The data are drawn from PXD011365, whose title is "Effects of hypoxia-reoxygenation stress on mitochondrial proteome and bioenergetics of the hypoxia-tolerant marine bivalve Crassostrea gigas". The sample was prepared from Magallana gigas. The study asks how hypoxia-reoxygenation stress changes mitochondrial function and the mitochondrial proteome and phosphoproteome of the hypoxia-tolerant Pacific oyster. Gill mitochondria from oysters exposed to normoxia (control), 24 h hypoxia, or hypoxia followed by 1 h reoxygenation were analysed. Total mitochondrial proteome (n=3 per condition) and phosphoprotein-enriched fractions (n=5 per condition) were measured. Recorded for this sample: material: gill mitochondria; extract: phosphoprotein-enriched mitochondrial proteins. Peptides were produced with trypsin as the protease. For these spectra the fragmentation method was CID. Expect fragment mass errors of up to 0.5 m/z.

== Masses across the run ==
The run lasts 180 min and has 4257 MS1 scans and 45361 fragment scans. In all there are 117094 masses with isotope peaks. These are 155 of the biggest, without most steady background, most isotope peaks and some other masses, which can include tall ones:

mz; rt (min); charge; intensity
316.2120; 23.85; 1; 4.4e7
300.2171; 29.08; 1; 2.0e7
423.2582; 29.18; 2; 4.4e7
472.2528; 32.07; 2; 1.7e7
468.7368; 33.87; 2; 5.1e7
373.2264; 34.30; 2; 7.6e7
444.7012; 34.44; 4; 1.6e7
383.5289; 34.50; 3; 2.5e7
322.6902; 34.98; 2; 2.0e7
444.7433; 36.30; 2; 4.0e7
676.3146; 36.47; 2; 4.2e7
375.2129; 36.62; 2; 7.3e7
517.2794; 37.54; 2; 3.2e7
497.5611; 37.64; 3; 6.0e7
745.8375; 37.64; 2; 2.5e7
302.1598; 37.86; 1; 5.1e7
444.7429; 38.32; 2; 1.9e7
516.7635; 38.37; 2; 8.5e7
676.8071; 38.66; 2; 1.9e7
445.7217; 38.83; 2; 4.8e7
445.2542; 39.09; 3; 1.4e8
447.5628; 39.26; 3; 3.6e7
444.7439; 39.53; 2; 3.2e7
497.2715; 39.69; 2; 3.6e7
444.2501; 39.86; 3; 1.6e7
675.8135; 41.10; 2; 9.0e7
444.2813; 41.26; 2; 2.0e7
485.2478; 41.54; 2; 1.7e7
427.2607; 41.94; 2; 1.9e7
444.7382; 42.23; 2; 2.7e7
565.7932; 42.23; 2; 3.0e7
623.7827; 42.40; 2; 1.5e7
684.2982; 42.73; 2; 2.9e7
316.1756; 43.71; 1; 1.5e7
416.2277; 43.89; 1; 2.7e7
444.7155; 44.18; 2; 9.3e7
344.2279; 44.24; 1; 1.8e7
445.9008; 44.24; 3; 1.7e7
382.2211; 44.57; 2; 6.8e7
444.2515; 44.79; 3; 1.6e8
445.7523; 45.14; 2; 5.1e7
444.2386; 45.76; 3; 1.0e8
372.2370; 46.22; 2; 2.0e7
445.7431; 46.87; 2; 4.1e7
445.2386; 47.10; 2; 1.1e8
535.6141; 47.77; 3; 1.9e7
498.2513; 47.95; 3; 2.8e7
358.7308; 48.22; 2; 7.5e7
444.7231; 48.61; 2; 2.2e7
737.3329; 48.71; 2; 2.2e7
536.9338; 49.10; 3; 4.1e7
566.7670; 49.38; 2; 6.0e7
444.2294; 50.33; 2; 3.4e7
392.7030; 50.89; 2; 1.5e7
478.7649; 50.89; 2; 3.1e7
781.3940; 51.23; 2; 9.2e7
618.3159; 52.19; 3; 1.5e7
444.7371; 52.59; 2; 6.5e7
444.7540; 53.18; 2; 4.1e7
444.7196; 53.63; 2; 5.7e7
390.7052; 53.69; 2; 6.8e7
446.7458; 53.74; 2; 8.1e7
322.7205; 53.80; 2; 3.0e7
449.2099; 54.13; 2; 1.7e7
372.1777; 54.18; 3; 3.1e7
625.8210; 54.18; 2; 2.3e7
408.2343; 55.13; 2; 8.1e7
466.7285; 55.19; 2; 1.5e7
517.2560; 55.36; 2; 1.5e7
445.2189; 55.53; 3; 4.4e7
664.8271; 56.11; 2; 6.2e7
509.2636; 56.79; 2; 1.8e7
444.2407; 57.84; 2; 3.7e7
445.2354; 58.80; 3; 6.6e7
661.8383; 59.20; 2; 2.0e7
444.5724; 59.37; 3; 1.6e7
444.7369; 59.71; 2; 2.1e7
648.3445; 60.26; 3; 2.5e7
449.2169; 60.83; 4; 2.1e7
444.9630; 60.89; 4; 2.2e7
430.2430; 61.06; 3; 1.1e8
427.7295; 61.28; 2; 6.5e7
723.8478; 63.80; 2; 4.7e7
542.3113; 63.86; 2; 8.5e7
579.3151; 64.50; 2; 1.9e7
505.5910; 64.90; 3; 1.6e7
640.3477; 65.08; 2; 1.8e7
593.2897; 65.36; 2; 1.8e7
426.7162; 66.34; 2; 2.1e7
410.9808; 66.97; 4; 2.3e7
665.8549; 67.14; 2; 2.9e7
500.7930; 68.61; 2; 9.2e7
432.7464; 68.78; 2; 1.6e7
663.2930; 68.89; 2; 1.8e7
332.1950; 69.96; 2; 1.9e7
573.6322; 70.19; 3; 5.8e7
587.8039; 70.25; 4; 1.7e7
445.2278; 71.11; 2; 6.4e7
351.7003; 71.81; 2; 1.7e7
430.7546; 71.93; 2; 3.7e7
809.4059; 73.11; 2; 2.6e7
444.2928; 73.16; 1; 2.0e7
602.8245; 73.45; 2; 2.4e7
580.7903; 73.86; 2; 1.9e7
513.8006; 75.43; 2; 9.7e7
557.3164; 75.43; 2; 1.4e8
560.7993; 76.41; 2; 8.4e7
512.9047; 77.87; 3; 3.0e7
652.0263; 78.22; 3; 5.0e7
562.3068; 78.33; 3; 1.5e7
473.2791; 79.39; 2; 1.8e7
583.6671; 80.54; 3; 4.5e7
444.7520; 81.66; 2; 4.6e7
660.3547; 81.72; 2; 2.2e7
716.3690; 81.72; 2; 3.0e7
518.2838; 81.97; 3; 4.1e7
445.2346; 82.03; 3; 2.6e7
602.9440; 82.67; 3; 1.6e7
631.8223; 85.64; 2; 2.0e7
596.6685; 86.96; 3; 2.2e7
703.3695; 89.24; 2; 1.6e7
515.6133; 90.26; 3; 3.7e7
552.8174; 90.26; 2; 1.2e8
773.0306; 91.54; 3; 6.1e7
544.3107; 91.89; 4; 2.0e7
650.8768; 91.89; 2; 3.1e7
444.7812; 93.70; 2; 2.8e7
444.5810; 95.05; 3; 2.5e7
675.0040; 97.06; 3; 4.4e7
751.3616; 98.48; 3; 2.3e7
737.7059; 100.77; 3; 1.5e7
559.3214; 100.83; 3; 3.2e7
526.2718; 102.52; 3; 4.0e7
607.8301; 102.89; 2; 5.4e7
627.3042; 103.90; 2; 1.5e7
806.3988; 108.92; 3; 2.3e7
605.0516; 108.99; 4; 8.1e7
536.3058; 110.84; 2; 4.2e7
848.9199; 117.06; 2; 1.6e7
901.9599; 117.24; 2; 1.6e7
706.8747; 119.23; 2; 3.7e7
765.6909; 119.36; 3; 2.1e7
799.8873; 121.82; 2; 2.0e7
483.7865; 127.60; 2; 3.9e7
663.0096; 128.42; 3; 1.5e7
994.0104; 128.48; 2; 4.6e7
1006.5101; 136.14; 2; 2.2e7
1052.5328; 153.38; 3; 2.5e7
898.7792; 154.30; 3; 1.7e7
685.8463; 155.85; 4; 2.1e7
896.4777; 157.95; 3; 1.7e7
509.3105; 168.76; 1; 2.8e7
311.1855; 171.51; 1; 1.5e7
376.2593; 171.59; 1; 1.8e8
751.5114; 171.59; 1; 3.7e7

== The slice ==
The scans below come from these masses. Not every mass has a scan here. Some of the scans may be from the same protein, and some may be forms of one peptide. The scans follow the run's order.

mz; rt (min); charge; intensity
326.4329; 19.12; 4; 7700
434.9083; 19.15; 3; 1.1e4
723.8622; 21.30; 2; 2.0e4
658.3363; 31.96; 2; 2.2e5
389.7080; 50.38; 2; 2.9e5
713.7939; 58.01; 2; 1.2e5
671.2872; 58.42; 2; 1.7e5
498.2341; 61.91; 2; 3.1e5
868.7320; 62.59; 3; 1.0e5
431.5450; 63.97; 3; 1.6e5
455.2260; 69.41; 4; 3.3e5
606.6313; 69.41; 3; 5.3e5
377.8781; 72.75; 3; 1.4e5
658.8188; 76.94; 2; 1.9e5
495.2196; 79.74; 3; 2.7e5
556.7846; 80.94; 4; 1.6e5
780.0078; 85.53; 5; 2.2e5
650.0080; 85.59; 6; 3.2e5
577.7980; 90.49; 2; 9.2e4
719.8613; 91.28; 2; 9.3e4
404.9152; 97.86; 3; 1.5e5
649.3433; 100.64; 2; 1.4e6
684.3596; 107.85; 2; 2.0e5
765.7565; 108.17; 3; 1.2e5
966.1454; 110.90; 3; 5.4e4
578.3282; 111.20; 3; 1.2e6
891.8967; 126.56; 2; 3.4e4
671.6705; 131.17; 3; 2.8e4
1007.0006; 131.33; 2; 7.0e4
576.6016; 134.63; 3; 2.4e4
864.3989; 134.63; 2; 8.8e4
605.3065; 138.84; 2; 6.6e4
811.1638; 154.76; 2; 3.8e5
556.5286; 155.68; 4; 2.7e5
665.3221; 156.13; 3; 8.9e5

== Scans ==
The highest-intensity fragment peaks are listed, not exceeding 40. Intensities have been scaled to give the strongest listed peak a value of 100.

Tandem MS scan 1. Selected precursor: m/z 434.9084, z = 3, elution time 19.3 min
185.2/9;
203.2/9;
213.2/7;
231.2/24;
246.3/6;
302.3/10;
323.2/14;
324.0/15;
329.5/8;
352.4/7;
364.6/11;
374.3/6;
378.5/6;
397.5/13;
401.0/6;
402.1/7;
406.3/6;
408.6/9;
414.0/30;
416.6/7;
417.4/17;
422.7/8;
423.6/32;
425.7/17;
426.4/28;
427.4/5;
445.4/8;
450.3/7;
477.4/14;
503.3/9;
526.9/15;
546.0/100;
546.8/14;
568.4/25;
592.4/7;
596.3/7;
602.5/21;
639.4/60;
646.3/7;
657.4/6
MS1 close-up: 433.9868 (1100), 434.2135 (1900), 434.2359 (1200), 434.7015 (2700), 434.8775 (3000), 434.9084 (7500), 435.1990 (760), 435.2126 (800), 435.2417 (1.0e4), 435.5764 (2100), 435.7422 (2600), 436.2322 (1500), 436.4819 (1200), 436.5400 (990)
First choice: VLHHLGPVM[+15.9949]QR [99%]
From: Uncharacterized protein (A0A8W8IP63, Magallana gigas)
Peak assignments: y3 450.3, y5 646.3, y5 2+ 324.0, y6 2+ 352.4, y7 2+ 408.6, y8 2+ 477.4, y9 2+ 546.0, y10 2+ 602.5, y10 3+ 402.1, b2 213.2, b6 657.4, b6 2+ 329.5, b6-H2O 639.4, a2 185.2

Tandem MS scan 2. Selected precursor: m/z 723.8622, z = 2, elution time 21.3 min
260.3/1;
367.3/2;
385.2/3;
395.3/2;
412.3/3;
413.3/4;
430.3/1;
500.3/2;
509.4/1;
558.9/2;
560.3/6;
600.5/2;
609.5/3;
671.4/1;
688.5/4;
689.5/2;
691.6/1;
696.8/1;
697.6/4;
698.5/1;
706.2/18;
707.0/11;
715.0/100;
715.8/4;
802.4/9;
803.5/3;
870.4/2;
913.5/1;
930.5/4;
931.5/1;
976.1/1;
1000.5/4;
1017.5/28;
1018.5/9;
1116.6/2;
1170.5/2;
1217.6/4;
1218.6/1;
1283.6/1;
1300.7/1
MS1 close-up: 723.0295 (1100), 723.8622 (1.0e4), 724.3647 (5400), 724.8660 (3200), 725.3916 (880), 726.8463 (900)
First choice: QTTVSQNQGNELK [99%]
From: Mitochondria-eating protein C-terminal domain-containing protein (A0A8W8KQ74, Magallana gigas)
Peak assignments: y2 260.3, y5 560.3, y6 688.5, y7 802.4, y8 930.5, y9 1017.5, y10 1116.6, y10 2+ 558.9, y11 1217.6, y11 2+ 609.5, b4 430.3, y9-NH3 1000.5, y11-H2O 2+ 600.5, b4-H2O 412.3, b4-NH3 413.3, b8-NH3 870.4, b11-NH3 1170.5, b12-NH3 1283.6, parent-H2O 2+ 715.0, y6 13C 689.5, y7 13C 803.5, y8 13C 931.5, y9 13C 1018.5, y11 13C 1218.6

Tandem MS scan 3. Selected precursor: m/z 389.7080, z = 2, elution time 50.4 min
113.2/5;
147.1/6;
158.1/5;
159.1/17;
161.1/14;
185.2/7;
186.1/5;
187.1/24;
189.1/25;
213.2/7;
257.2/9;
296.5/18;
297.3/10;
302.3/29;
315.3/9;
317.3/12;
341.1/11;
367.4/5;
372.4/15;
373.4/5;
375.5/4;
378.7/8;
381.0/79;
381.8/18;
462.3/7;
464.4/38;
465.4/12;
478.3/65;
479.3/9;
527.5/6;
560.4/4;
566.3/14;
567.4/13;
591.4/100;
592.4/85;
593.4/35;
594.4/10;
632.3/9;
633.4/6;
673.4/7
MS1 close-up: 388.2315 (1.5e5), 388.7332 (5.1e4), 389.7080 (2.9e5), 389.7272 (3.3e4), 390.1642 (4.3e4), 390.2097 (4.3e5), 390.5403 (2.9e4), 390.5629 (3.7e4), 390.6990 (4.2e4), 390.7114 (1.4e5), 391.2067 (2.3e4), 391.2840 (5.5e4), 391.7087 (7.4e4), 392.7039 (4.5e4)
First choice: DAQFGLK [95%]
From: Ras GTPase-activating-like protein IQGAP1 (A0A8W8HRH0, Magallana gigas)
Peak assignments: y1 147.1, y3 317.3, y4 464.4, y5 592.4, b2 187.1, b3 315.3, b4 462.3, b6 632.3, a2 159.1, parent-H2O 2+ 381.0, y4 13C 465.4, y5 13C 593.4

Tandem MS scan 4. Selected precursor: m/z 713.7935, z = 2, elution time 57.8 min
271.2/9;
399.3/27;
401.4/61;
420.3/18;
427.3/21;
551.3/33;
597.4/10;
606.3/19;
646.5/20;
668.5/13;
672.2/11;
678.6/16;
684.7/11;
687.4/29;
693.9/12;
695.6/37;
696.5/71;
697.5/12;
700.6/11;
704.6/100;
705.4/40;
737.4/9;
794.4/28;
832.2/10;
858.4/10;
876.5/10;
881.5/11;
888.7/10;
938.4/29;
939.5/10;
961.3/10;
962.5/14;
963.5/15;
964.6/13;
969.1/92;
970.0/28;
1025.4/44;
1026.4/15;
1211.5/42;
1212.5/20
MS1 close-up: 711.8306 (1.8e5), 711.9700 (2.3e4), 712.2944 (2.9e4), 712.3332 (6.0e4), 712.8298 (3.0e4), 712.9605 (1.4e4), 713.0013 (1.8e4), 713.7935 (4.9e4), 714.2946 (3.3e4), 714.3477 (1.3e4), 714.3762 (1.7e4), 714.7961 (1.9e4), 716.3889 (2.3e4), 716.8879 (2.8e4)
First choice: SQGESGSGWMMNR [99%]
From: Ras GTPase-activating-like protein IQGAP1 (A0A8W8HRH0, Magallana gigas)
Peak assignments: y3 420.3, y4 551.3, y5 737.4, y6 794.4, y7 881.5, y8 938.4, y9 1025.4, y11 1211.5, y11 2+ 606.3, b9 876.5, y2-H2O 271.2, y11-H2O 2+ 597.4, b8-H2O 672.2, b9-H2O 858.4, parent-H2O 2+ 704.6, y8 13C 939.5, y9 13C 1026.4, y11 13C 1212.5

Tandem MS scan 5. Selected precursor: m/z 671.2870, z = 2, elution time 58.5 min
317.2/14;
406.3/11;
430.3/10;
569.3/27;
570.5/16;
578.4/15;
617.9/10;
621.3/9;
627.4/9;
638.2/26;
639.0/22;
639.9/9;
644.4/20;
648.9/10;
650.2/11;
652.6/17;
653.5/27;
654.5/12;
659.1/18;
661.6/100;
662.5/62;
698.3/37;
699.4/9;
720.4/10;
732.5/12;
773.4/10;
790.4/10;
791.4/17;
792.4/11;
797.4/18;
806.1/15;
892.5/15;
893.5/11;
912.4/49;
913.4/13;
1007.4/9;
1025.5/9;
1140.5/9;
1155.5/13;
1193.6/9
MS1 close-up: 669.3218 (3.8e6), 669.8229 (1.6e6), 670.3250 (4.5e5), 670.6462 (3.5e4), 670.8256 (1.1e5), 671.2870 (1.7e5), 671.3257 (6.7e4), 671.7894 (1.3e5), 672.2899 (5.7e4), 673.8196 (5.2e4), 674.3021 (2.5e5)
First choice: SNDIDVEYAC[+57.0215]R [90%]
From: Novel STAND NTPase 3 domain-containing protein (A0A8W8M0Z3, Magallana gigas)
Peak assignments: y3 406.3, y4 569.3, y5 698.3, y6 797.4, y7 912.4, y8 1025.5, y9 1140.5, b3 317.2, b4 430.3, b6 644.4, b7 773.4, b9 1007.4, b6-NH3 627.4, y5 13C 699.4, y7 13C 913.4

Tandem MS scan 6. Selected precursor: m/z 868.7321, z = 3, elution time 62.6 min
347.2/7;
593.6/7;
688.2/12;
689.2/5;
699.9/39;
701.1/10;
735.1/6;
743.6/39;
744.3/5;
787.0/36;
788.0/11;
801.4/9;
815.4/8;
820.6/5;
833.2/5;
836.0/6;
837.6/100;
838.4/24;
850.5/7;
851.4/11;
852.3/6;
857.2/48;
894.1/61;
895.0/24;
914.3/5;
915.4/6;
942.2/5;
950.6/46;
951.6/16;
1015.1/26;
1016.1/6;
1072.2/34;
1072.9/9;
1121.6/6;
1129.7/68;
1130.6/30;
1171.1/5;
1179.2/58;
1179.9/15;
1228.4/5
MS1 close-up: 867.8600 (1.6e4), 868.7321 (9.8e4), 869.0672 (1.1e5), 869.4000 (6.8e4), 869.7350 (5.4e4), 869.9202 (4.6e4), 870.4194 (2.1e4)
First choice: C[+57.0215]SVDNELLTSSPDQDKPNQETAR [99%]
From: Cell adhesion molecule 3 (CGI_10027152, K1PPP6, Magallana gigas)
Peak assignments: y7 815.4, y12 2+ 699.9, y13 2+ 743.6, y14 2+ 787.0, y15 2+ 837.6, y16 2+ 894.1, y17 2+ 950.6, y18 2+ 1015.1, y19 2+ 1072.2, y21 2+ 1179.2, b6-NH3 688.2, b7-NH3 801.4, b8-NH3 914.3, y20 2+ or b20 2+ 1129.7, b6-NH3 13C 689.2

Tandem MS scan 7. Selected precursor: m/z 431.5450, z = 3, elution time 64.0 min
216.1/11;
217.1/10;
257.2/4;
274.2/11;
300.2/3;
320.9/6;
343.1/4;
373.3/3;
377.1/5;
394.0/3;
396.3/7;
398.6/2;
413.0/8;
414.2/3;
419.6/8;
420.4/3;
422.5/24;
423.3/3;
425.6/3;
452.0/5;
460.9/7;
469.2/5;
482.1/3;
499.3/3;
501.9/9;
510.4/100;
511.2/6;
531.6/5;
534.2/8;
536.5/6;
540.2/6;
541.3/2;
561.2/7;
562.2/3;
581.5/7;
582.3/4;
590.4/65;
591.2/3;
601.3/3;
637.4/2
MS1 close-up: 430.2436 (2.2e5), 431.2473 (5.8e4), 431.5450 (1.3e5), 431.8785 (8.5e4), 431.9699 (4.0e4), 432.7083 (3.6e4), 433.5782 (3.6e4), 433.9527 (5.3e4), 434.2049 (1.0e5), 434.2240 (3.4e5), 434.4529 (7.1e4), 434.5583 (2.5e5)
First choice: IC[+57.0215]VENHAFFR [99%]
From: FERM domain-containing protein (A0A8W8IDW5, Magallana gigas)
Peak assignments: y3 469.2, y4 540.2, y8 2+ 510.4, y9 2+ 590.4, b2 274.2, b7 2+ 413.0, y4 13C 541.3

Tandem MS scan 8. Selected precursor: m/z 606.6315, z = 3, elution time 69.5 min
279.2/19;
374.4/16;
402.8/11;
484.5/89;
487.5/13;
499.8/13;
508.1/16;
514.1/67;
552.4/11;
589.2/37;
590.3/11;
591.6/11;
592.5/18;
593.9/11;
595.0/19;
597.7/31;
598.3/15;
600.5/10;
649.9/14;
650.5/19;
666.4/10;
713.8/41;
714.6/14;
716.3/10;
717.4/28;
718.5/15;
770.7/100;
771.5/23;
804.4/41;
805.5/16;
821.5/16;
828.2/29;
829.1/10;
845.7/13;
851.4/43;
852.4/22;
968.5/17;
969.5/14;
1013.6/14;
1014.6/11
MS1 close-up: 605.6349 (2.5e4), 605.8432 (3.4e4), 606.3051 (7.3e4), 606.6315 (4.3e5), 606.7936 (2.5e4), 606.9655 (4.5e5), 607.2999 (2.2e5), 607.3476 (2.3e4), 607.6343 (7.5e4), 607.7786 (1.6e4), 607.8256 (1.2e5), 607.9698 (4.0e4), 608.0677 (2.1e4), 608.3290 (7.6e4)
First choice: YDIKDTDYSDDLVKK [99%]
From: Choline transporter-like protein 1 (A0A8W8L2E3, Magallana gigas)
Peak assignments: y3 374.4, y4 487.5, y6 717.4, y7 804.4, y7 2+ 402.8, y8 2+ 484.5, y10 2+ 592.5, y11 2+ 649.9, y12 2+ 713.8, y13 2+ 770.7, y13 3+ 514.1, y14 2+ 828.2, b2 279.2, b7 851.4, b11 2+ 666.4, b8 2+ or y13-H2O 3+ 508.1, y6 13C 718.5, y7 13C 805.5, b7 13C 852.4

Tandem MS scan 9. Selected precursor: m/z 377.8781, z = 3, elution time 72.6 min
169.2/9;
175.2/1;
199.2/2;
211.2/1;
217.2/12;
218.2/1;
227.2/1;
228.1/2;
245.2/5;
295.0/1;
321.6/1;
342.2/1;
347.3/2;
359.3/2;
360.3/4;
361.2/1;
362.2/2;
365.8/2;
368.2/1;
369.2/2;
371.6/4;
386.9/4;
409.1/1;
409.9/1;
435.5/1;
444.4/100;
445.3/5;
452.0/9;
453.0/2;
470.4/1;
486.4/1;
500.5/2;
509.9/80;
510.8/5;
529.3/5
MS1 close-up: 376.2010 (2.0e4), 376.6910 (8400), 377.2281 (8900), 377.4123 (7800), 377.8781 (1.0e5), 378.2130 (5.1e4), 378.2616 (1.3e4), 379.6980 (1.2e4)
First choice: LMDALLKGDR [99%]
From: a variant or close relative of Ras GTPase-activating-like protein IQGAP1 (A0A8W8HRH0, Magallana gigas)
Peak assignments: y7 2+ 386.9, y8 2+ 444.4, y9 2+ 509.9, b2 245.2, b3 360.3, a2 217.2, b3 13C 361.2

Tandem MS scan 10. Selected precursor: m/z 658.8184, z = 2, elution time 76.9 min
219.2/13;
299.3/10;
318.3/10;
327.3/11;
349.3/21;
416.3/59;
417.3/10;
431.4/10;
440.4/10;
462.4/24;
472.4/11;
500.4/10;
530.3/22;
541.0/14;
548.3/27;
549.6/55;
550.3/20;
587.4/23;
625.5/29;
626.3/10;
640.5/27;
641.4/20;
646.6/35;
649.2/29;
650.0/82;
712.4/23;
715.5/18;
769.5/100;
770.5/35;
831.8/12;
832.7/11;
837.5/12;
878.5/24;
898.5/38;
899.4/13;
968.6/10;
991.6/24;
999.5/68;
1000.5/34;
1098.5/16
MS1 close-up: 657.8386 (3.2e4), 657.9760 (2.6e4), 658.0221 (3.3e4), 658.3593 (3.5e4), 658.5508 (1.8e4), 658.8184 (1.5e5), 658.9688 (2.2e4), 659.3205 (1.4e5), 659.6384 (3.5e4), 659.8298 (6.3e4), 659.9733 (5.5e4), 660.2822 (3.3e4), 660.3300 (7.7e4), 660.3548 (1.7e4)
First choice: FAVTEGSYLC[+71.0371]R [75%]
From: Choline transporter-like protein 1 (A0A8W8L2E3, Magallana gigas), if the peptide is right
Peak assignments: y2 349.3, y3 462.4, y4 625.5, y5 712.4, y6 769.5, y7 898.5, y8 999.5, y8 2+ 500.4, y9 1098.5, y9 2+ 549.6, b2 219.2, b3 318.3, b5 548.3, b9 968.6, y9-H2O 2+ 541.0, b5-H2O 530.3, b6-H2O 587.4, b8-H2O 837.5, parent-H2O 2+ 650.0, y4 13C 626.3, y6 13C 770.5, y7 13C 899.4, y8 13C 1000.5

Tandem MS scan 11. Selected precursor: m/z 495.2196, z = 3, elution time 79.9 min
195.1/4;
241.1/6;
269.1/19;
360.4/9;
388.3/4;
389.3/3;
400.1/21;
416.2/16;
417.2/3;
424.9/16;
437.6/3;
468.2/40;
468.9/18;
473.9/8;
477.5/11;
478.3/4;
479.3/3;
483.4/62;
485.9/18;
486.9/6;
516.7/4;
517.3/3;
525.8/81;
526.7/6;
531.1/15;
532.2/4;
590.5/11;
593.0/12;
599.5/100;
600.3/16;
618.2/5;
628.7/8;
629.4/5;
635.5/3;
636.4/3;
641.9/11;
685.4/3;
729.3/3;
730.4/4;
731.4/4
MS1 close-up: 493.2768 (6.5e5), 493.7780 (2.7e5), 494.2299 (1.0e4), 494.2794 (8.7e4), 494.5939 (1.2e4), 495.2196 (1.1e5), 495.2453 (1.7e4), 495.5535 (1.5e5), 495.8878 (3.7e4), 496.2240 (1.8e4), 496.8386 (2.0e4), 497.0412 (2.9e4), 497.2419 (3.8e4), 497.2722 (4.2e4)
First choice: no peptide assigned

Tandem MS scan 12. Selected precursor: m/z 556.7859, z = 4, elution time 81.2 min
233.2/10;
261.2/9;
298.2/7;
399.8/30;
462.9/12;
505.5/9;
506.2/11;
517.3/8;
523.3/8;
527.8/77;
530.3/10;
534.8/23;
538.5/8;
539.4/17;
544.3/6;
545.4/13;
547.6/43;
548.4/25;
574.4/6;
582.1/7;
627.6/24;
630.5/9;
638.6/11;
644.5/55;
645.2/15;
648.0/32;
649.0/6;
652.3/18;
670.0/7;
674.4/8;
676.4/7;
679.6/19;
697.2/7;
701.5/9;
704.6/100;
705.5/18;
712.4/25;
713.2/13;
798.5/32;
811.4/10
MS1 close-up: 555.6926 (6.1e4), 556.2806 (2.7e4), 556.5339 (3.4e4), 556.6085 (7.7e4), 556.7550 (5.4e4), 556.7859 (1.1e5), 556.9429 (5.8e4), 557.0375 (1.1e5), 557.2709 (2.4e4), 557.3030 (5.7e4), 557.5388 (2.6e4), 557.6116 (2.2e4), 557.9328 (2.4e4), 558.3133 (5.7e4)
First choice: no confident match

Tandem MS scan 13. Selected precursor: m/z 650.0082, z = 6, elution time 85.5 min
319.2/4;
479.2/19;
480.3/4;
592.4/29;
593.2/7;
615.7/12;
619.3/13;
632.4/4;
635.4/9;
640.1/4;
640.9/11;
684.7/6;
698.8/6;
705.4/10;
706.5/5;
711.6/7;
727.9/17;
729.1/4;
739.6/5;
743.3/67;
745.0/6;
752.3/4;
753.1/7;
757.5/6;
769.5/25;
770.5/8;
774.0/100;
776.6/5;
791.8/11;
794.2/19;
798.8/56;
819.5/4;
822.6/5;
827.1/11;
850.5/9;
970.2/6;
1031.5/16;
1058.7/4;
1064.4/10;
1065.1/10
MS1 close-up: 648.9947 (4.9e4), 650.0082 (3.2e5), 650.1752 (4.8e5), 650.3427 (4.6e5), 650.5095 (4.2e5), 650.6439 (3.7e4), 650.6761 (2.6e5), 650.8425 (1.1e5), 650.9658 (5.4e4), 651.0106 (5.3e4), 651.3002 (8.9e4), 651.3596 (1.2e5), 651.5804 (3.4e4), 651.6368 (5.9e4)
First choice: LASAGVAGEVKPLVGKPGETVVHEAHEQNADVILC[+57.0215]GSR [60%]
From: UspA domain-containing protein (A0A8W8LZL7, Magallana gigas), if the peptide is right
Peak assignments: y3 319.2, y4 479.2, y5 592.4, y6 705.4, b16 2+ 739.6, b31 3+ 1031.5, b32 3+ 1064.4, y4 13C 480.3, y5 13C 593.2, y6 13C 706.5

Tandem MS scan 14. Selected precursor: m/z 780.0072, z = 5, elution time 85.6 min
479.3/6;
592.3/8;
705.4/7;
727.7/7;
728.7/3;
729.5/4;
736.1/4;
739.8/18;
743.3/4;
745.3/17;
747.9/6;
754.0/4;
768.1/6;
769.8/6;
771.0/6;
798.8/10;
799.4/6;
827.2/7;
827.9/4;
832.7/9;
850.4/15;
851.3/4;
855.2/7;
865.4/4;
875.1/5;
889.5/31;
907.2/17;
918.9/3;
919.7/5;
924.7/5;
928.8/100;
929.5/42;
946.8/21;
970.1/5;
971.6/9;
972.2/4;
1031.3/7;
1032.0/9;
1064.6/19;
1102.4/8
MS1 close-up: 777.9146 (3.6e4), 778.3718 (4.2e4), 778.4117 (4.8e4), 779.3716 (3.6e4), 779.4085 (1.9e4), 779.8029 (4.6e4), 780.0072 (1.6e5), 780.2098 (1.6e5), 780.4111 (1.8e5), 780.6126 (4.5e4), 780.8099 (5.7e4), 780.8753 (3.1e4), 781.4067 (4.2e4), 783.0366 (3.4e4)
First choice: LASAGVAGEVKPLVGKPGETVVHEAHEQNADVILC[+57.0215]GSR via the M+1 peak [35%]; else LASAGVAGEVKPLVGKPGETVVHEAHEQN[+0.9840]ADVILC[+57.0215]GSR [35%]; else LASAGVAGEVKPLVGKPGETVVHEAHEQ[+0.9840]NADVILC[+57.0215]GSR [15%]
From: UspA domain-containing protein (A0A8W8LZL7, Magallana gigas)
Peak assignments, taking the likeliest candidate: y4 479.3, y5 592.3, y6 705.4, y8 919.7, y15 2+ 850.4, y27 3+ 971.6, b16 2+ 739.8, b32 3+ 1064.6, b33 3+ 1102.4

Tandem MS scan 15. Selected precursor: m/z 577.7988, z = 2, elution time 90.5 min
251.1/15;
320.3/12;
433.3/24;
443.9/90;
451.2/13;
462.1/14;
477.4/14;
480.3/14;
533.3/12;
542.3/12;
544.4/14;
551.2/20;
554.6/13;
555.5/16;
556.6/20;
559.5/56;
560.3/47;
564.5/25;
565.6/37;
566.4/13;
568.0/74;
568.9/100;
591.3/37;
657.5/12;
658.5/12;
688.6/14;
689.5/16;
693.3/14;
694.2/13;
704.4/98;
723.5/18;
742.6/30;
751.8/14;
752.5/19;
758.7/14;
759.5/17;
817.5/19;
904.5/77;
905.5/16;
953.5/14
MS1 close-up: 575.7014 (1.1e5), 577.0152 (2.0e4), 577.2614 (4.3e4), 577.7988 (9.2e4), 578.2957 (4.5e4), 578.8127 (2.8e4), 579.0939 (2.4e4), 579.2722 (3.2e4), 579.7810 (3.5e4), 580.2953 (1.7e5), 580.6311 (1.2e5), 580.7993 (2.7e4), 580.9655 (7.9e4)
First choice: YSSIIEDLSK [99%]
From: Rab3 GTPase-activating protein catalytic subunit (A0A8W8L7X0, Magallana gigas)
Peak assignments: y4 462.1, y5 591.3, y6 704.4, y7 817.5, y8 904.5, b2 251.1, b4 451.2, b6 693.3, b4-H2O 433.3, parent-H2O 2+ 568.9, y8 13C 905.5

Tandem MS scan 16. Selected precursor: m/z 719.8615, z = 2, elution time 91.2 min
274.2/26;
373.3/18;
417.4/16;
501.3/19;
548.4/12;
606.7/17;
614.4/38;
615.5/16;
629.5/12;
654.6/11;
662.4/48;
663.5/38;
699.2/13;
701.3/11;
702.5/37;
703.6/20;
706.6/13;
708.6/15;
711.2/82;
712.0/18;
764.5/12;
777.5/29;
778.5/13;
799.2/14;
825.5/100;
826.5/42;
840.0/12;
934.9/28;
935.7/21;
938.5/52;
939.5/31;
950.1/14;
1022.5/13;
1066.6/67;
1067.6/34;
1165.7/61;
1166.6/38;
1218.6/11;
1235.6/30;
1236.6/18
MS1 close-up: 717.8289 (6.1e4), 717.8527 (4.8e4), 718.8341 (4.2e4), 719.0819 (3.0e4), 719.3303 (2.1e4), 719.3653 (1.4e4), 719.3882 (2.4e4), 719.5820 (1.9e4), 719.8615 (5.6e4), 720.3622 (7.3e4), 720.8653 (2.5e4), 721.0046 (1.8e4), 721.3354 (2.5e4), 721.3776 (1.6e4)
First choice: LC[+57.0215]VQLYNMNVGK [99%]
From: DUF4773 domain-containing protein (A0A8W8II47, Magallana gigas)
Peak assignments: y4 417.4, y5 548.4, y6 662.4, y7 825.5, y8 938.5, y9 1066.6, y10 1165.7, b2 274.2, b3 373.3, b4 501.3, b5 614.4, b6 777.5, b8 1022.5, b10 1235.6, b10-NH3 1218.6, parent-H2O 2+ 711.2, b5 13C 615.5, b6 13C 778.5, y7 13C 826.5, y8 13C 939.5, y9 13C 1067.6, y10 13C 1166.6, b10 13C 1236.6

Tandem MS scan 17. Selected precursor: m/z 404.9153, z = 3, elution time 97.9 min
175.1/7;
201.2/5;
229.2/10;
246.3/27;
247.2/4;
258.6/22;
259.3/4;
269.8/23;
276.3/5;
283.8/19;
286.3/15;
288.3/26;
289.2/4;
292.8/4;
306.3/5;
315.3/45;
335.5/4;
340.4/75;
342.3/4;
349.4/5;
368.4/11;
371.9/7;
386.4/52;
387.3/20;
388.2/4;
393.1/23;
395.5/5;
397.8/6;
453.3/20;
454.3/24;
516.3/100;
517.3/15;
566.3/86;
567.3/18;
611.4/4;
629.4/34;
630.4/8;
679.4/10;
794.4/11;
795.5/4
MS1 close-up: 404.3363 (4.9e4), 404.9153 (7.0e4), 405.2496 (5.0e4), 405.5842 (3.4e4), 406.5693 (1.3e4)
First choice: ENKVILDLLR [99%]
From: UspA domain-containing protein (A0A8W8LZL7, Magallana gigas)
Peak assignments: y1 175.1, y2 288.3, y3 2+ 201.2, y4 516.3, y4 2+ 258.6, y5 629.4, y5 2+ 315.3, y6 2+ 371.9, b5 2+ 292.8, b6 2+ 349.4, y5-H2O 611.4, y5-H2O 2+ 306.3, b4-H2O 453.3, b5-H2O 566.3, b5-H2O 2+ 283.8, b6-H2O 679.4, b6-H2O 2+ 340.4, b7-H2O 794.4, b7-H2O 2+ 397.8, b8-H2O 2+ or b4-NH3 454.3, y4 13C 517.3, b5-H2O 13C 567.3, y5 13C 630.4

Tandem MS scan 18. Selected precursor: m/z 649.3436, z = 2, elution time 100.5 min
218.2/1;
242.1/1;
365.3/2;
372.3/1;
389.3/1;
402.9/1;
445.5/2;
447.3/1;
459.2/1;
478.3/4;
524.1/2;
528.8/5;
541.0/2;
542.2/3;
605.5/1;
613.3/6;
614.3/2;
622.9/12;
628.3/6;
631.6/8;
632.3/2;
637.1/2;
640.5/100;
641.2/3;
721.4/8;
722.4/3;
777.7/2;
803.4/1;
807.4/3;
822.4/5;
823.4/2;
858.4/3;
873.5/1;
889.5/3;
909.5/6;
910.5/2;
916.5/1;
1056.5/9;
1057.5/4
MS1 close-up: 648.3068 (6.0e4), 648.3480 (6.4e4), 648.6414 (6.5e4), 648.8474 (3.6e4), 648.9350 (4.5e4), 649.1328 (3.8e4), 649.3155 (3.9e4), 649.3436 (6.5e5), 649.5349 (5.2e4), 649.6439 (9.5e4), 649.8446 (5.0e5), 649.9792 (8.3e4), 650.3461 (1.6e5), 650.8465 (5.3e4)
First choice: QIFSTAGDIFAK [99%]
From: Choline transporter-like protein 1 (A0A8W8L2E3, Magallana gigas)
Peak assignments: y3 365.3, y4 478.3, y7 721.4, y8 822.4, y9 909.5, y10 1056.5, y10 2+ 528.8, y6-H2O 632.3, b4-NH3 459.2, parent-H2O 2+ 640.5, y7 13C 722.4, y8 13C 823.4, y9 13C 910.5, y10 13C 1057.5

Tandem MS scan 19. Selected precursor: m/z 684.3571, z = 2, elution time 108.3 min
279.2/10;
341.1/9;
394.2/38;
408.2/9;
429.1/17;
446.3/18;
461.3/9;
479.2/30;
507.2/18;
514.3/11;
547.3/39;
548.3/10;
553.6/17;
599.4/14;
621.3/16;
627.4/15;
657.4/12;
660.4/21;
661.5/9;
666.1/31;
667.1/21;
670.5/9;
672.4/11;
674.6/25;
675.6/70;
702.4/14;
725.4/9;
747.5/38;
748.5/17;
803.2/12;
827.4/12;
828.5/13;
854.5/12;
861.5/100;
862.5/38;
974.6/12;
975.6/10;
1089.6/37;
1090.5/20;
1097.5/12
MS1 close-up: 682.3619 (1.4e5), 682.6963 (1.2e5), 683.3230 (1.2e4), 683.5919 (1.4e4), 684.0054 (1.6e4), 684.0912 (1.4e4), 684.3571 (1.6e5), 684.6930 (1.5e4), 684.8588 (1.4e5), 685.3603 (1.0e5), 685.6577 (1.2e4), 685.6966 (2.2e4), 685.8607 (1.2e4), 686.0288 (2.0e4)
First choice: YDDINSITSVLK [99%]
From: Beta-chimaerin (A0A8W8NBR3, Magallana gigas)
Peak assignments: y4 446.3, y5 547.3, y6 660.4, y7 747.5, y8 861.5, y9 974.6, y10 1089.6, b2 279.2, b3 394.2, b4 507.2, b5 621.3, a4 479.2, parent-H2O 2+ 675.6, y5 13C 548.3, y6 13C 661.5, y7 13C 748.5, y8 13C 862.5

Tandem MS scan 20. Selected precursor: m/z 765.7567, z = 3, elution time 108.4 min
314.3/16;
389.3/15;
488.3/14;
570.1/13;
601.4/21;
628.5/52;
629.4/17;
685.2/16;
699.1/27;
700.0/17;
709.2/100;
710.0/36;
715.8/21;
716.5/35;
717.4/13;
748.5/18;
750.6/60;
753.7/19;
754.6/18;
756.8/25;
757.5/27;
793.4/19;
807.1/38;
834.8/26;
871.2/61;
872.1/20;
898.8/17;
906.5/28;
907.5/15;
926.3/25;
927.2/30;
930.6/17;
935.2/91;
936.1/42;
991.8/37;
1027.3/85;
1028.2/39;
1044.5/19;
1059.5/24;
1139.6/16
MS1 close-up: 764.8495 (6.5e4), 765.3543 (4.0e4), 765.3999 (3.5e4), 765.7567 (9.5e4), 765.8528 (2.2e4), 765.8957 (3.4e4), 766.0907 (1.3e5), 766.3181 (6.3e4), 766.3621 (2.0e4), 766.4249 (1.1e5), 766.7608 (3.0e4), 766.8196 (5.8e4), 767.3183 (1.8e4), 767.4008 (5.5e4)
First choice: IEAIQQINNTIEKGDPGLTLK [90%]
From: Ras GTPase-activating-like protein IQGAP1 (A0A8W8HRH0, Magallana gigas)
Peak assignments: y6 628.5, y14 2+ 750.6, y15 2+ 807.1, y16 2+ 871.2, y17 2+ 935.2, y18 2+ 991.8, y19 2+ 1027.3, b3 314.3, b13 2+ 748.5, b15 2+ 834.8, y6 13C 629.4

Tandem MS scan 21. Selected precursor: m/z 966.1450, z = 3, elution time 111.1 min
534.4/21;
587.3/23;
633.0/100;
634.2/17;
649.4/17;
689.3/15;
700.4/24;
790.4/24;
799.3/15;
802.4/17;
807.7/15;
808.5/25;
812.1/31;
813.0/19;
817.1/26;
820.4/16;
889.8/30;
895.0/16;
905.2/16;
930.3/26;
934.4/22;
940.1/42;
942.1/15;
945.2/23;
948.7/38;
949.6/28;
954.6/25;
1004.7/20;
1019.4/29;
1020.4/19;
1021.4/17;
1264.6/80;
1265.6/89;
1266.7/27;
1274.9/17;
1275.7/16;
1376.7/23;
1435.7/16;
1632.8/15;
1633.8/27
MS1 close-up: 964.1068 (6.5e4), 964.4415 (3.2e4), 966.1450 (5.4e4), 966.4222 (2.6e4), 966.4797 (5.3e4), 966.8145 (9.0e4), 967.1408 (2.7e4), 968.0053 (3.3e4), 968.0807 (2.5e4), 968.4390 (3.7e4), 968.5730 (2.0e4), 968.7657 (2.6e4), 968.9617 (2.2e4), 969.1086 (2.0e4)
First choice: AWVNQTETSTGVTSGLPYDVTTEQALK [90%]
From: Ras GTPase-activating-like protein IQGAP1 (A0A8W8HRH0, Magallana gigas)
Peak assignments: y6 689.3, y7 790.4, y11 1264.6, y11 2+ 633.0, y15 2+ 812.1, y18 2+ 940.1, b6 700.4, b8 930.3, b16 1632.8, b16 2+ 817.1, y8 or y17 2+ 889.8, y9 or b19 2+ 1004.7, b24-H2O 2+ or b12 1274.9

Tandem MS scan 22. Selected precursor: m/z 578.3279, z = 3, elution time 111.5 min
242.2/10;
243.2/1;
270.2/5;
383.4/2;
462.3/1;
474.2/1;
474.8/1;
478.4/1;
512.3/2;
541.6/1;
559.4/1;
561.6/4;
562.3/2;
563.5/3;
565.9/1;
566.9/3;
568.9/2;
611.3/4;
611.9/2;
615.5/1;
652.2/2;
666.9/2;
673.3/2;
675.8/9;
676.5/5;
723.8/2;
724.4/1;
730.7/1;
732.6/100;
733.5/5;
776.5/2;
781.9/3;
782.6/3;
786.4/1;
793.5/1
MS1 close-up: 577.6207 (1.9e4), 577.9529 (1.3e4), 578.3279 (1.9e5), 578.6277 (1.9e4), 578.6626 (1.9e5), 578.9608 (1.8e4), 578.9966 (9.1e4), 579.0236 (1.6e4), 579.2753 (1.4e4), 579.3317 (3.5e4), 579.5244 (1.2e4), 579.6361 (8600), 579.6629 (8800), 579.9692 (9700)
First choice: LRNARYTNEIELLK [60%]
From: Uncharacterized protein (A0A8W8MJB0, Magallana gigas), if the peptide is right
Peak assignments: y11 2+ 675.8, y12 2+ 732.6, b2 270.2, b5 611.3, a2 or y2-H2O 242.2

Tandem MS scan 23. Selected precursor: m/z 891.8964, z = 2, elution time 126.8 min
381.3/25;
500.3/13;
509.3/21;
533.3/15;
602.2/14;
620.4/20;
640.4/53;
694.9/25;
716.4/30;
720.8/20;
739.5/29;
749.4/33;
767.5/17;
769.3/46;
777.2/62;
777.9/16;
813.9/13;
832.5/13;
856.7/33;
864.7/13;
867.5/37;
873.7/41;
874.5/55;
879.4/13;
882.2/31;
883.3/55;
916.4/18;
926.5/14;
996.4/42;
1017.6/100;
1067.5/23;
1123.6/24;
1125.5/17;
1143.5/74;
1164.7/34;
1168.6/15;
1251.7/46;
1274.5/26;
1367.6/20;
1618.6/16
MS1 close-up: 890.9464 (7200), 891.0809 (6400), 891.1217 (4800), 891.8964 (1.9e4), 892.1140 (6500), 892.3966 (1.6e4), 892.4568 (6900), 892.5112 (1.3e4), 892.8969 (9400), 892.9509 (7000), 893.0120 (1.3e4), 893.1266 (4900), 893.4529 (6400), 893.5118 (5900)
First choice: unidentified

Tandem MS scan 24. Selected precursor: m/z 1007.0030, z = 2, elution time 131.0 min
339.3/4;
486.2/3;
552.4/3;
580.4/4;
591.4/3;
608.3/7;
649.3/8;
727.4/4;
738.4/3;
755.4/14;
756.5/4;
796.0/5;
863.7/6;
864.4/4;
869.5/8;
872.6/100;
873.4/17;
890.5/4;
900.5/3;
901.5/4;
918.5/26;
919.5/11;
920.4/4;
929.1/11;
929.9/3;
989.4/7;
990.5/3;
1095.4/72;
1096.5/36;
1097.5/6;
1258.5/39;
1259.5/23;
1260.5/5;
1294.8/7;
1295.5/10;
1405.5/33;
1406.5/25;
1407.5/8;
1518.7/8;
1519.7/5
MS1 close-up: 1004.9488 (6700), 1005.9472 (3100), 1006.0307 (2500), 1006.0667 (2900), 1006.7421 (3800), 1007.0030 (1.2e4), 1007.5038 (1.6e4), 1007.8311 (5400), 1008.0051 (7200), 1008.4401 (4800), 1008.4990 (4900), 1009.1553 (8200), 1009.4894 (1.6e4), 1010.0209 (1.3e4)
First choice: VGLPQIFYPETTDVYDR [99%]
From: Ras GTPase-activating-like protein IQGAP1 (A0A8W8HRH0, Magallana gigas)
Peak assignments: y4 552.4, y7 869.5, y9 1095.4, y10 1258.5, y11 1405.5, y12 1518.7, y14 2+ 872.6, y15 2+ 929.1, b6 608.3, b7 755.4, b8 918.5, y5-H2O 649.3, b6-NH3 591.4, b7-NH3 738.4, b8-H2O 900.5, b8-NH3 901.5, a4 339.3, a6 580.4, a7 727.4, a8 890.5, b7 13C 756.5, b8 13C 919.5, y9 13C 1096.5, y10 13C 1259.5, y11 13C 1406.5, y12 13C 1519.7

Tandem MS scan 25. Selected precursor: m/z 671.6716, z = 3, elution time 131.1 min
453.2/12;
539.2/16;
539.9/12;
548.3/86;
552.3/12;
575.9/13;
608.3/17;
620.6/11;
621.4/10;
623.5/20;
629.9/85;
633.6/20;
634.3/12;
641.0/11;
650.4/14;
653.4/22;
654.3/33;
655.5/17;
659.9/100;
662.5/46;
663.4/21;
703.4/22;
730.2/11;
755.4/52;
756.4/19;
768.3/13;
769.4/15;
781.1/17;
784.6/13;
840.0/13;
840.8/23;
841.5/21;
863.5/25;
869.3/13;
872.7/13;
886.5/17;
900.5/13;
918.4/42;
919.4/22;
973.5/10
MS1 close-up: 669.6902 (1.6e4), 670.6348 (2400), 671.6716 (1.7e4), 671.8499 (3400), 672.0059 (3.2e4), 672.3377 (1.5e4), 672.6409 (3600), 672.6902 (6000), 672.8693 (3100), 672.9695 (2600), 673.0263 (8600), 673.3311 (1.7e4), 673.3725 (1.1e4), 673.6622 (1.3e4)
Same neutral mass as scan 24, in a different charge state and at about the same time. The peaks in common include scan 24's b6, b7, b8, y4, y7 and y14 2+.
First choice: VGLPQIFYPETTDVYDR [99%]
From: Ras GTPase-activating-like protein IQGAP1 (A0A8W8HRH0, Magallana gigas)
Peak assignments: y3 453.2, y4 552.3, y6 768.3, y7 869.3, y9 2+ 548.3, y10 2+ 629.9, y11 2+ 703.4, y14 2+ 872.7, b6 608.3, b7 755.4, b8 918.4, b11 2+ 623.5, b14 2+ 781.1, b7 13C 756.4, b8 13C 919.4

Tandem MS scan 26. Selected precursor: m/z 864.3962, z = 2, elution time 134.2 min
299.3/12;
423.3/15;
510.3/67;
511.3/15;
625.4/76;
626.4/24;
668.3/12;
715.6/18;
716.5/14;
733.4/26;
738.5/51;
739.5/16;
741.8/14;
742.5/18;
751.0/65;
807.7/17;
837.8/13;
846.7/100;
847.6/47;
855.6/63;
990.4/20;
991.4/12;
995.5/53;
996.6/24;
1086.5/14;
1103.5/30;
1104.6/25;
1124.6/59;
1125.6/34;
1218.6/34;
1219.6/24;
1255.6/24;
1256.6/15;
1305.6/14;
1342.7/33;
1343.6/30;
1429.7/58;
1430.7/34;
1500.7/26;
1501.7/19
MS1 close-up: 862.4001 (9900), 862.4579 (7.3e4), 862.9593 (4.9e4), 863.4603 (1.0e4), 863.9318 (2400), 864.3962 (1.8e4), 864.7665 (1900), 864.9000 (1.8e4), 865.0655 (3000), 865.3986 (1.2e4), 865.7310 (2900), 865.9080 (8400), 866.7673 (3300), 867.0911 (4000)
First choice: NLASSMEQELDSTFR [99%]
From: Uncharacterized protein (A0A8W8IP63, Magallana gigas)
Peak assignments: y3 423.3, y4 510.3, y5 625.4, y6 738.5, y8 995.5, y9 1124.6, y10 1255.6, y11 1342.7, y12 1429.7, y12 2+ 715.6, y13 1500.7, y13 2+ 751.0, y14 2+ 807.7, b3 299.3, b7 733.4, b9 990.4, b10 1103.5, b11 1218.6, b12 1305.6, b10-NH3 1086.5, parent-H2O 2+ 855.6, y4 13C 511.3, y5 13C 626.4, y6 13C 739.5, b9 13C 991.4, y8 13C 996.6, b10 13C 1104.6, y9 13C 1125.6, b11 13C 1219.6, y10 13C 1256.6, y11 13C 1343.6, y12 13C 1430.7, y13 13C 1501.7

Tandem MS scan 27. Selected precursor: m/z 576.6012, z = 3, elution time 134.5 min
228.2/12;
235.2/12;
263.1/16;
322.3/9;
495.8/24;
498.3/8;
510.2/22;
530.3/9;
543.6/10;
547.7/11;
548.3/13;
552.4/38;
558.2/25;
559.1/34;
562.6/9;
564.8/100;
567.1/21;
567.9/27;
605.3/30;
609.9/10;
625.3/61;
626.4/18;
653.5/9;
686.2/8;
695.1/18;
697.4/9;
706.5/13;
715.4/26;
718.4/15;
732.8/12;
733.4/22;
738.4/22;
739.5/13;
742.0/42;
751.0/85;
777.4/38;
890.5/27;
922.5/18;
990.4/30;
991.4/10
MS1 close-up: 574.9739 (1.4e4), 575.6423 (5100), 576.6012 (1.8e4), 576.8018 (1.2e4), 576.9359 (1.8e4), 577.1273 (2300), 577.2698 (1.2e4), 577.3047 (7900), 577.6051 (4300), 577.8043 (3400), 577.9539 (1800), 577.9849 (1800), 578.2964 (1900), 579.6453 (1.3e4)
Same neutral mass as scan 26, in a different charge state and at about the same time. The peaks in common include that scan's b7, b9, y4, y5, y6, y12 2+ and y13 2+.
First choice: NLASSMEQELDSTFR [99%]
From: Uncharacterized protein (A0A8W8IP63, Magallana gigas)
Peak assignments: y2 322.3, y4 510.2, y5 625.3, y6 738.4, y8 2+ 498.3, y12 2+ 715.4, y13 2+ 751.0, b2 228.2, b7 733.4, b9 990.4, b9 2+ 495.8, b10 2+ 552.4, b11 2+ 609.9, b12 2+ 653.5, b14 2+ 777.4, y13-H2O 2+ 742.0, y5 13C 626.4, y6 13C 739.5, b9 13C 991.4

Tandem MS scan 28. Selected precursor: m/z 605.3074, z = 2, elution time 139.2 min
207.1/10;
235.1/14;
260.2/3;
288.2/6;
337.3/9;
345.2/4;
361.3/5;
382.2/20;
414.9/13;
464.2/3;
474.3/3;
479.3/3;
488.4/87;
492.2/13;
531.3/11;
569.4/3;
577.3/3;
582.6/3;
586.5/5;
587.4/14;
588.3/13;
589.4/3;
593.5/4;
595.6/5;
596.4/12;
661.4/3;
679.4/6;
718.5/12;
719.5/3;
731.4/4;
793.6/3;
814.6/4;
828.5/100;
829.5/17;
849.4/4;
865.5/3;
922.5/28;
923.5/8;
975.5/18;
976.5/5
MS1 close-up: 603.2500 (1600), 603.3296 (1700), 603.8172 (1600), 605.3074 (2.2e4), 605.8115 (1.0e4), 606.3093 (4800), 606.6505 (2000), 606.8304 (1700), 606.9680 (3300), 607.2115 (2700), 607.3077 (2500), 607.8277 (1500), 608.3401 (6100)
First choice: M[+15.9949]SKKNIMEGR [60%]
From: long-chain-fatty-acid--CoA ligase (A0A8W8I7V8, Magallana gigas), if the peptide is right
Peak assignments: y3 361.3, y4 492.2, y8 975.5, y8 2+ 488.4, b2 235.1, b6 718.5, b7 849.4, b3-H2O 345.2, a2 207.1, a5 577.3, b5-H2O or y5-H2O 587.4, parent-H2O 2+ 596.4, y8 13C 976.5

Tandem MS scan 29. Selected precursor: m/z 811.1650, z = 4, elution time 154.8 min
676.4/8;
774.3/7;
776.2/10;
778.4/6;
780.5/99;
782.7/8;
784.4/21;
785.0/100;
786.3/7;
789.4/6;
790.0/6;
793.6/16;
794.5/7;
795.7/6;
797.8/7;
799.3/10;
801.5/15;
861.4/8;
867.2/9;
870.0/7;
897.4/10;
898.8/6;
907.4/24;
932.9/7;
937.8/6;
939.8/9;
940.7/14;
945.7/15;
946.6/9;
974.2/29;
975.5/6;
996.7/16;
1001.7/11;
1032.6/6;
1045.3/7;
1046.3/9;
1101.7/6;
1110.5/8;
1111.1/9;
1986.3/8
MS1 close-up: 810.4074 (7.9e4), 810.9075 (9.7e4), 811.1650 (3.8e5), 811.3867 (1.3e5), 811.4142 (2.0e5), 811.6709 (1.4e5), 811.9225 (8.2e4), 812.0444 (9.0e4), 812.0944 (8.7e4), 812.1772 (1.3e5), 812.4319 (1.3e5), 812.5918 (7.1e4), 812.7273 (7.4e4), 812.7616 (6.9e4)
First choice: NNYNLGAGGDYVLPTMTPGREYGSSIRPLK via the M+1 peak [50%]
From: Alpha-mannosidase (A0A8W8I262, Magallana gigas), if the peptide is right
Peak assignments: y16 2+ 897.4, y17 2+ 945.7, b6 676.4, b9 861.4, b18 2+ 939.8, b20 2+ 1046.3, b21 2+ 1111.1

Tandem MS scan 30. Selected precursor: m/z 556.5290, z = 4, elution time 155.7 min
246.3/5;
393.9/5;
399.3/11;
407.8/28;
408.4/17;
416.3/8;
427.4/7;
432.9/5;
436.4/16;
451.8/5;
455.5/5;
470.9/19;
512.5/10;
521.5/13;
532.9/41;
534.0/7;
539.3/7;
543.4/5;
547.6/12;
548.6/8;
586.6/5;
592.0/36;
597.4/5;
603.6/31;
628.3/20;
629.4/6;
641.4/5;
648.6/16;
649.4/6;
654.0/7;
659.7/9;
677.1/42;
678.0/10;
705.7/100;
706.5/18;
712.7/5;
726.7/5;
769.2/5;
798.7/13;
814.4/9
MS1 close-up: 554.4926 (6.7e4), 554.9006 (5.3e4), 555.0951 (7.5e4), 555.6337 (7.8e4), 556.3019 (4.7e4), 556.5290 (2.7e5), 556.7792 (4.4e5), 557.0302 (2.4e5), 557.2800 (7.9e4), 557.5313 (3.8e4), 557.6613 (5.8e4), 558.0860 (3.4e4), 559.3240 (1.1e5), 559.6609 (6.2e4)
First choice: TKGEPDWGGLDDLLHDLDVK [90%]
From: Integrin alpha-4 (CGI_10023513, K1QIL4, Magallana gigas)
Peak assignments: y2 246.3, y10 2+ 592.0, y11 2+ 648.6, y12 2+ 677.1, y13 2+ 705.7, y13 3+ 470.9, y14 2+ 798.7, y14 3+ 532.9, y16 3+ 603.6, b4 416.3, b6 628.3, b7 814.4, b7 2+ 407.8, b8 2+ 436.4, b10 2+ 521.5, b4-NH3 399.3, b10-H2O 2+ 512.5, b6 13C 629.4

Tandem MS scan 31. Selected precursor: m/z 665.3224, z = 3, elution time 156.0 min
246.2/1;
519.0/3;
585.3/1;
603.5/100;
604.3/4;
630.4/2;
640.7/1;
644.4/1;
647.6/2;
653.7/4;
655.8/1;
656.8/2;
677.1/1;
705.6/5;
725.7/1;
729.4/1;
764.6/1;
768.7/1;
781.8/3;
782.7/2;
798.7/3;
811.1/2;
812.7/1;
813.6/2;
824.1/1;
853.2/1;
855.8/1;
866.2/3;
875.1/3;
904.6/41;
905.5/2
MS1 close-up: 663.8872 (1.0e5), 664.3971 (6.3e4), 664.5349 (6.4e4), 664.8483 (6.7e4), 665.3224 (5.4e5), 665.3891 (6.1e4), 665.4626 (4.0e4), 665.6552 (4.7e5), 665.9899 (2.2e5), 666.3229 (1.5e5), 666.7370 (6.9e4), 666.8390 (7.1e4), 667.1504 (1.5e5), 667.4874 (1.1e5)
Against scan 30, this peptide measures about 229.14 Da lighter. Recurring here: that scan's y13 2+, y14 2+ and y16 3+.
First choice: GEPDWGGLDDLLHDLDVK [90%]
From: Integrin alpha-4 (CGI_10023513, K1QIL4, Magallana gigas)
Peak assignments: y13 2+ 705.6, y14 2+ 798.7, y16 2+ 904.6, y16 3+ 603.5, b16 2+ 875.1

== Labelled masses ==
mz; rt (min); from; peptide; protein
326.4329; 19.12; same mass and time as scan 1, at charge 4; VLHHLGPVM[+15.9949]QR; Uncharacterized protein (A0A8W8IP63)
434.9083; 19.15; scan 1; VLHHLGPVM[+15.9949]QR; Uncharacterized protein (A0A8W8IP63)
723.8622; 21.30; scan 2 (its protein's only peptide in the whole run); QTTVSQNQGNELK; Mitochondria-eating protein C-terminal domain-containing protein (A0A8W8KQ74) (rests on one peptide)
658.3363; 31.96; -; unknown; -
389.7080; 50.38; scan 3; DAQFGLK; Ras GTPase-activating-like protein IQGAP1 (A0A8W8HRH0)
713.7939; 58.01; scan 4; SQGESGSGWMMNR; Ras GTPase-activating-like protein IQGAP1 (A0A8W8HRH0)
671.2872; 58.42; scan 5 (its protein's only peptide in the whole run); SNDIDVEYAC[+57.0215]R; Novel STAND NTPase 3 domain-containing protein (A0A8W8M0Z3) (rests on one peptide)
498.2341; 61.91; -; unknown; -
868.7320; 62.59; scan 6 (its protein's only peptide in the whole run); C[+57.0215]SVDNELLTSSPDQDKPNQETAR; Cell adhesion molecule 3 (K1PPP6) (rests on one peptide)
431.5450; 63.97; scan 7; IC[+57.0215]VENHAFFR; FERM domain-containing protein (A0A8W8IDW5)
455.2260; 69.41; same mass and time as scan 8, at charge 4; YDIKDTDYSDDLVKK; Choline transporter-like protein 1 (A0A8W8L2E3)
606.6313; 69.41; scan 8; YDIKDTDYSDDLVKK; Choline transporter-like protein 1 (A0A8W8L2E3)
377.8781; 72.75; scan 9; LMDALLKGDR; a variant or close relative of Ras GTPase-activating-like protein IQGAP1 (A0A8W8HRH0)
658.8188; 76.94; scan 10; FAVTEGSYLC[+71.0371]R (uncertain); Choline transporter-like protein 1 (A0A8W8L2E3), if the peptide is right
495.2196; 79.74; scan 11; unknown; -
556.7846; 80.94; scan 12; unknown; -
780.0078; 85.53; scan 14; LASAGVAGEVKPLVGKPGETVVHEAHEQNADVILC[+57.0215]GSR via the M+1 peak (modification uncertain); UspA domain-containing protein (A0A8W8LZL7)
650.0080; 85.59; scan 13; LASAGVAGEVKPLVGKPGETVVHEAHEQNADVILC[+57.0215]GSR (uncertain); UspA domain-containing protein (A0A8W8LZL7), if the peptide is right
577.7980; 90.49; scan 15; YSSIIEDLSK; Rab3 GTPase-activating protein catalytic subunit (A0A8W8L7X0)
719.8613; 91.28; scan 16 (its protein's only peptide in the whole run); LC[+57.0215]VQLYNMNVGK; DUF4773 domain-containing protein (A0A8W8II47) (rests on one peptide)
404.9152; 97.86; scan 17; ENKVILDLLR; UspA domain-containing protein (A0A8W8LZL7)
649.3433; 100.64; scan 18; QIFSTAGDIFAK; Choline transporter-like protein 1 (A0A8W8L2E3)
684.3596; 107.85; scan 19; YDDINSITSVLK; Beta-chimaerin (A0A8W8NBR3)
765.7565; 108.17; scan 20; IEAIQQINNTIEKGDPGLTLK; Ras GTPase-activating-like protein IQGAP1 (A0A8W8HRH0)
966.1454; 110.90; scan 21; AWVNQTETSTGVTSGLPYDVTTEQALK; Ras GTPase-activating-like protein IQGAP1 (A0A8W8HRH0)
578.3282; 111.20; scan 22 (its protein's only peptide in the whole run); LRNARYTNEIELLK (uncertain); Uncharacterized protein (A0A8W8MJB0), if the peptide is right (rests on one peptide)
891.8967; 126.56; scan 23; unknown; -
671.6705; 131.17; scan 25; VGLPQIFYPETTDVYDR; Ras GTPase-activating-like protein IQGAP1 (A0A8W8HRH0)
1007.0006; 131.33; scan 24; VGLPQIFYPETTDVYDR; Ras GTPase-activating-like protein IQGAP1 (A0A8W8HRH0)
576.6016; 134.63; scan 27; NLASSMEQELDSTFR; Uncharacterized protein (A0A8W8IP63)
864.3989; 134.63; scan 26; NLASSMEQELDSTFR; Uncharacterized protein (A0A8W8IP63)
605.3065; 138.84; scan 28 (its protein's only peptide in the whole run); M[+15.9949]SKKNIMEGR (uncertain); long-chain-fatty-acid--CoA ligase (A0A8W8I7V8), if the peptide is right (rests on one peptide)
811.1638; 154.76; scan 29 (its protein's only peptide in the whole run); NNYNLGAGGDYVLPTMTPGREYGSSIRPLK via the M+1 peak (uncertain); Alpha-mannosidase (A0A8W8I262), if the peptide is right (rests on one peptide)
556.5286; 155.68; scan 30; TKGEPDWGGLDDLLHDLDVK; Integrin alpha-4 (K1QIL4)
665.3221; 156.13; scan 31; GEPDWGGLDDLLHDLDVK; Integrin alpha-4 (K1QIL4)

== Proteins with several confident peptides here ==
- Scans 1, 26 and 27: 2 peptides of Uncharacterized protein (A0A8W8IP63, Magallana gigas). These scans cover residues 131-145 and 823-833 of its 3625 residues.
- Scans 3, 4, 9, 20, 21, 24 and 25: 6 peptides of Ras GTPase-activating-like protein IQGAP1 (A0A8W8HRH0, Magallana gigas) or of its close relatives.
- Scans 8 and 18: 2 peptides of Choline transporter-like protein 1 (A0A8W8L2E3, Magallana gigas). These scans cover residues 166-180 and 368-379 of its 842 residues. Scan 10 may belong here too.
- Scans 14 and 17: 2 peptides of UspA domain-containing protein (A0A8W8LZL7, Magallana gigas). These scans cover residues 70-79 and 82-119 of its 160 residues. Scan 13 may belong here too.
- Scans 30 and 31: 2 peptides of Integrin alpha-4 (CGI_10023513, K1QIL4, Magallana gigas). These scans cover residues 926-945 of its 1078 residues.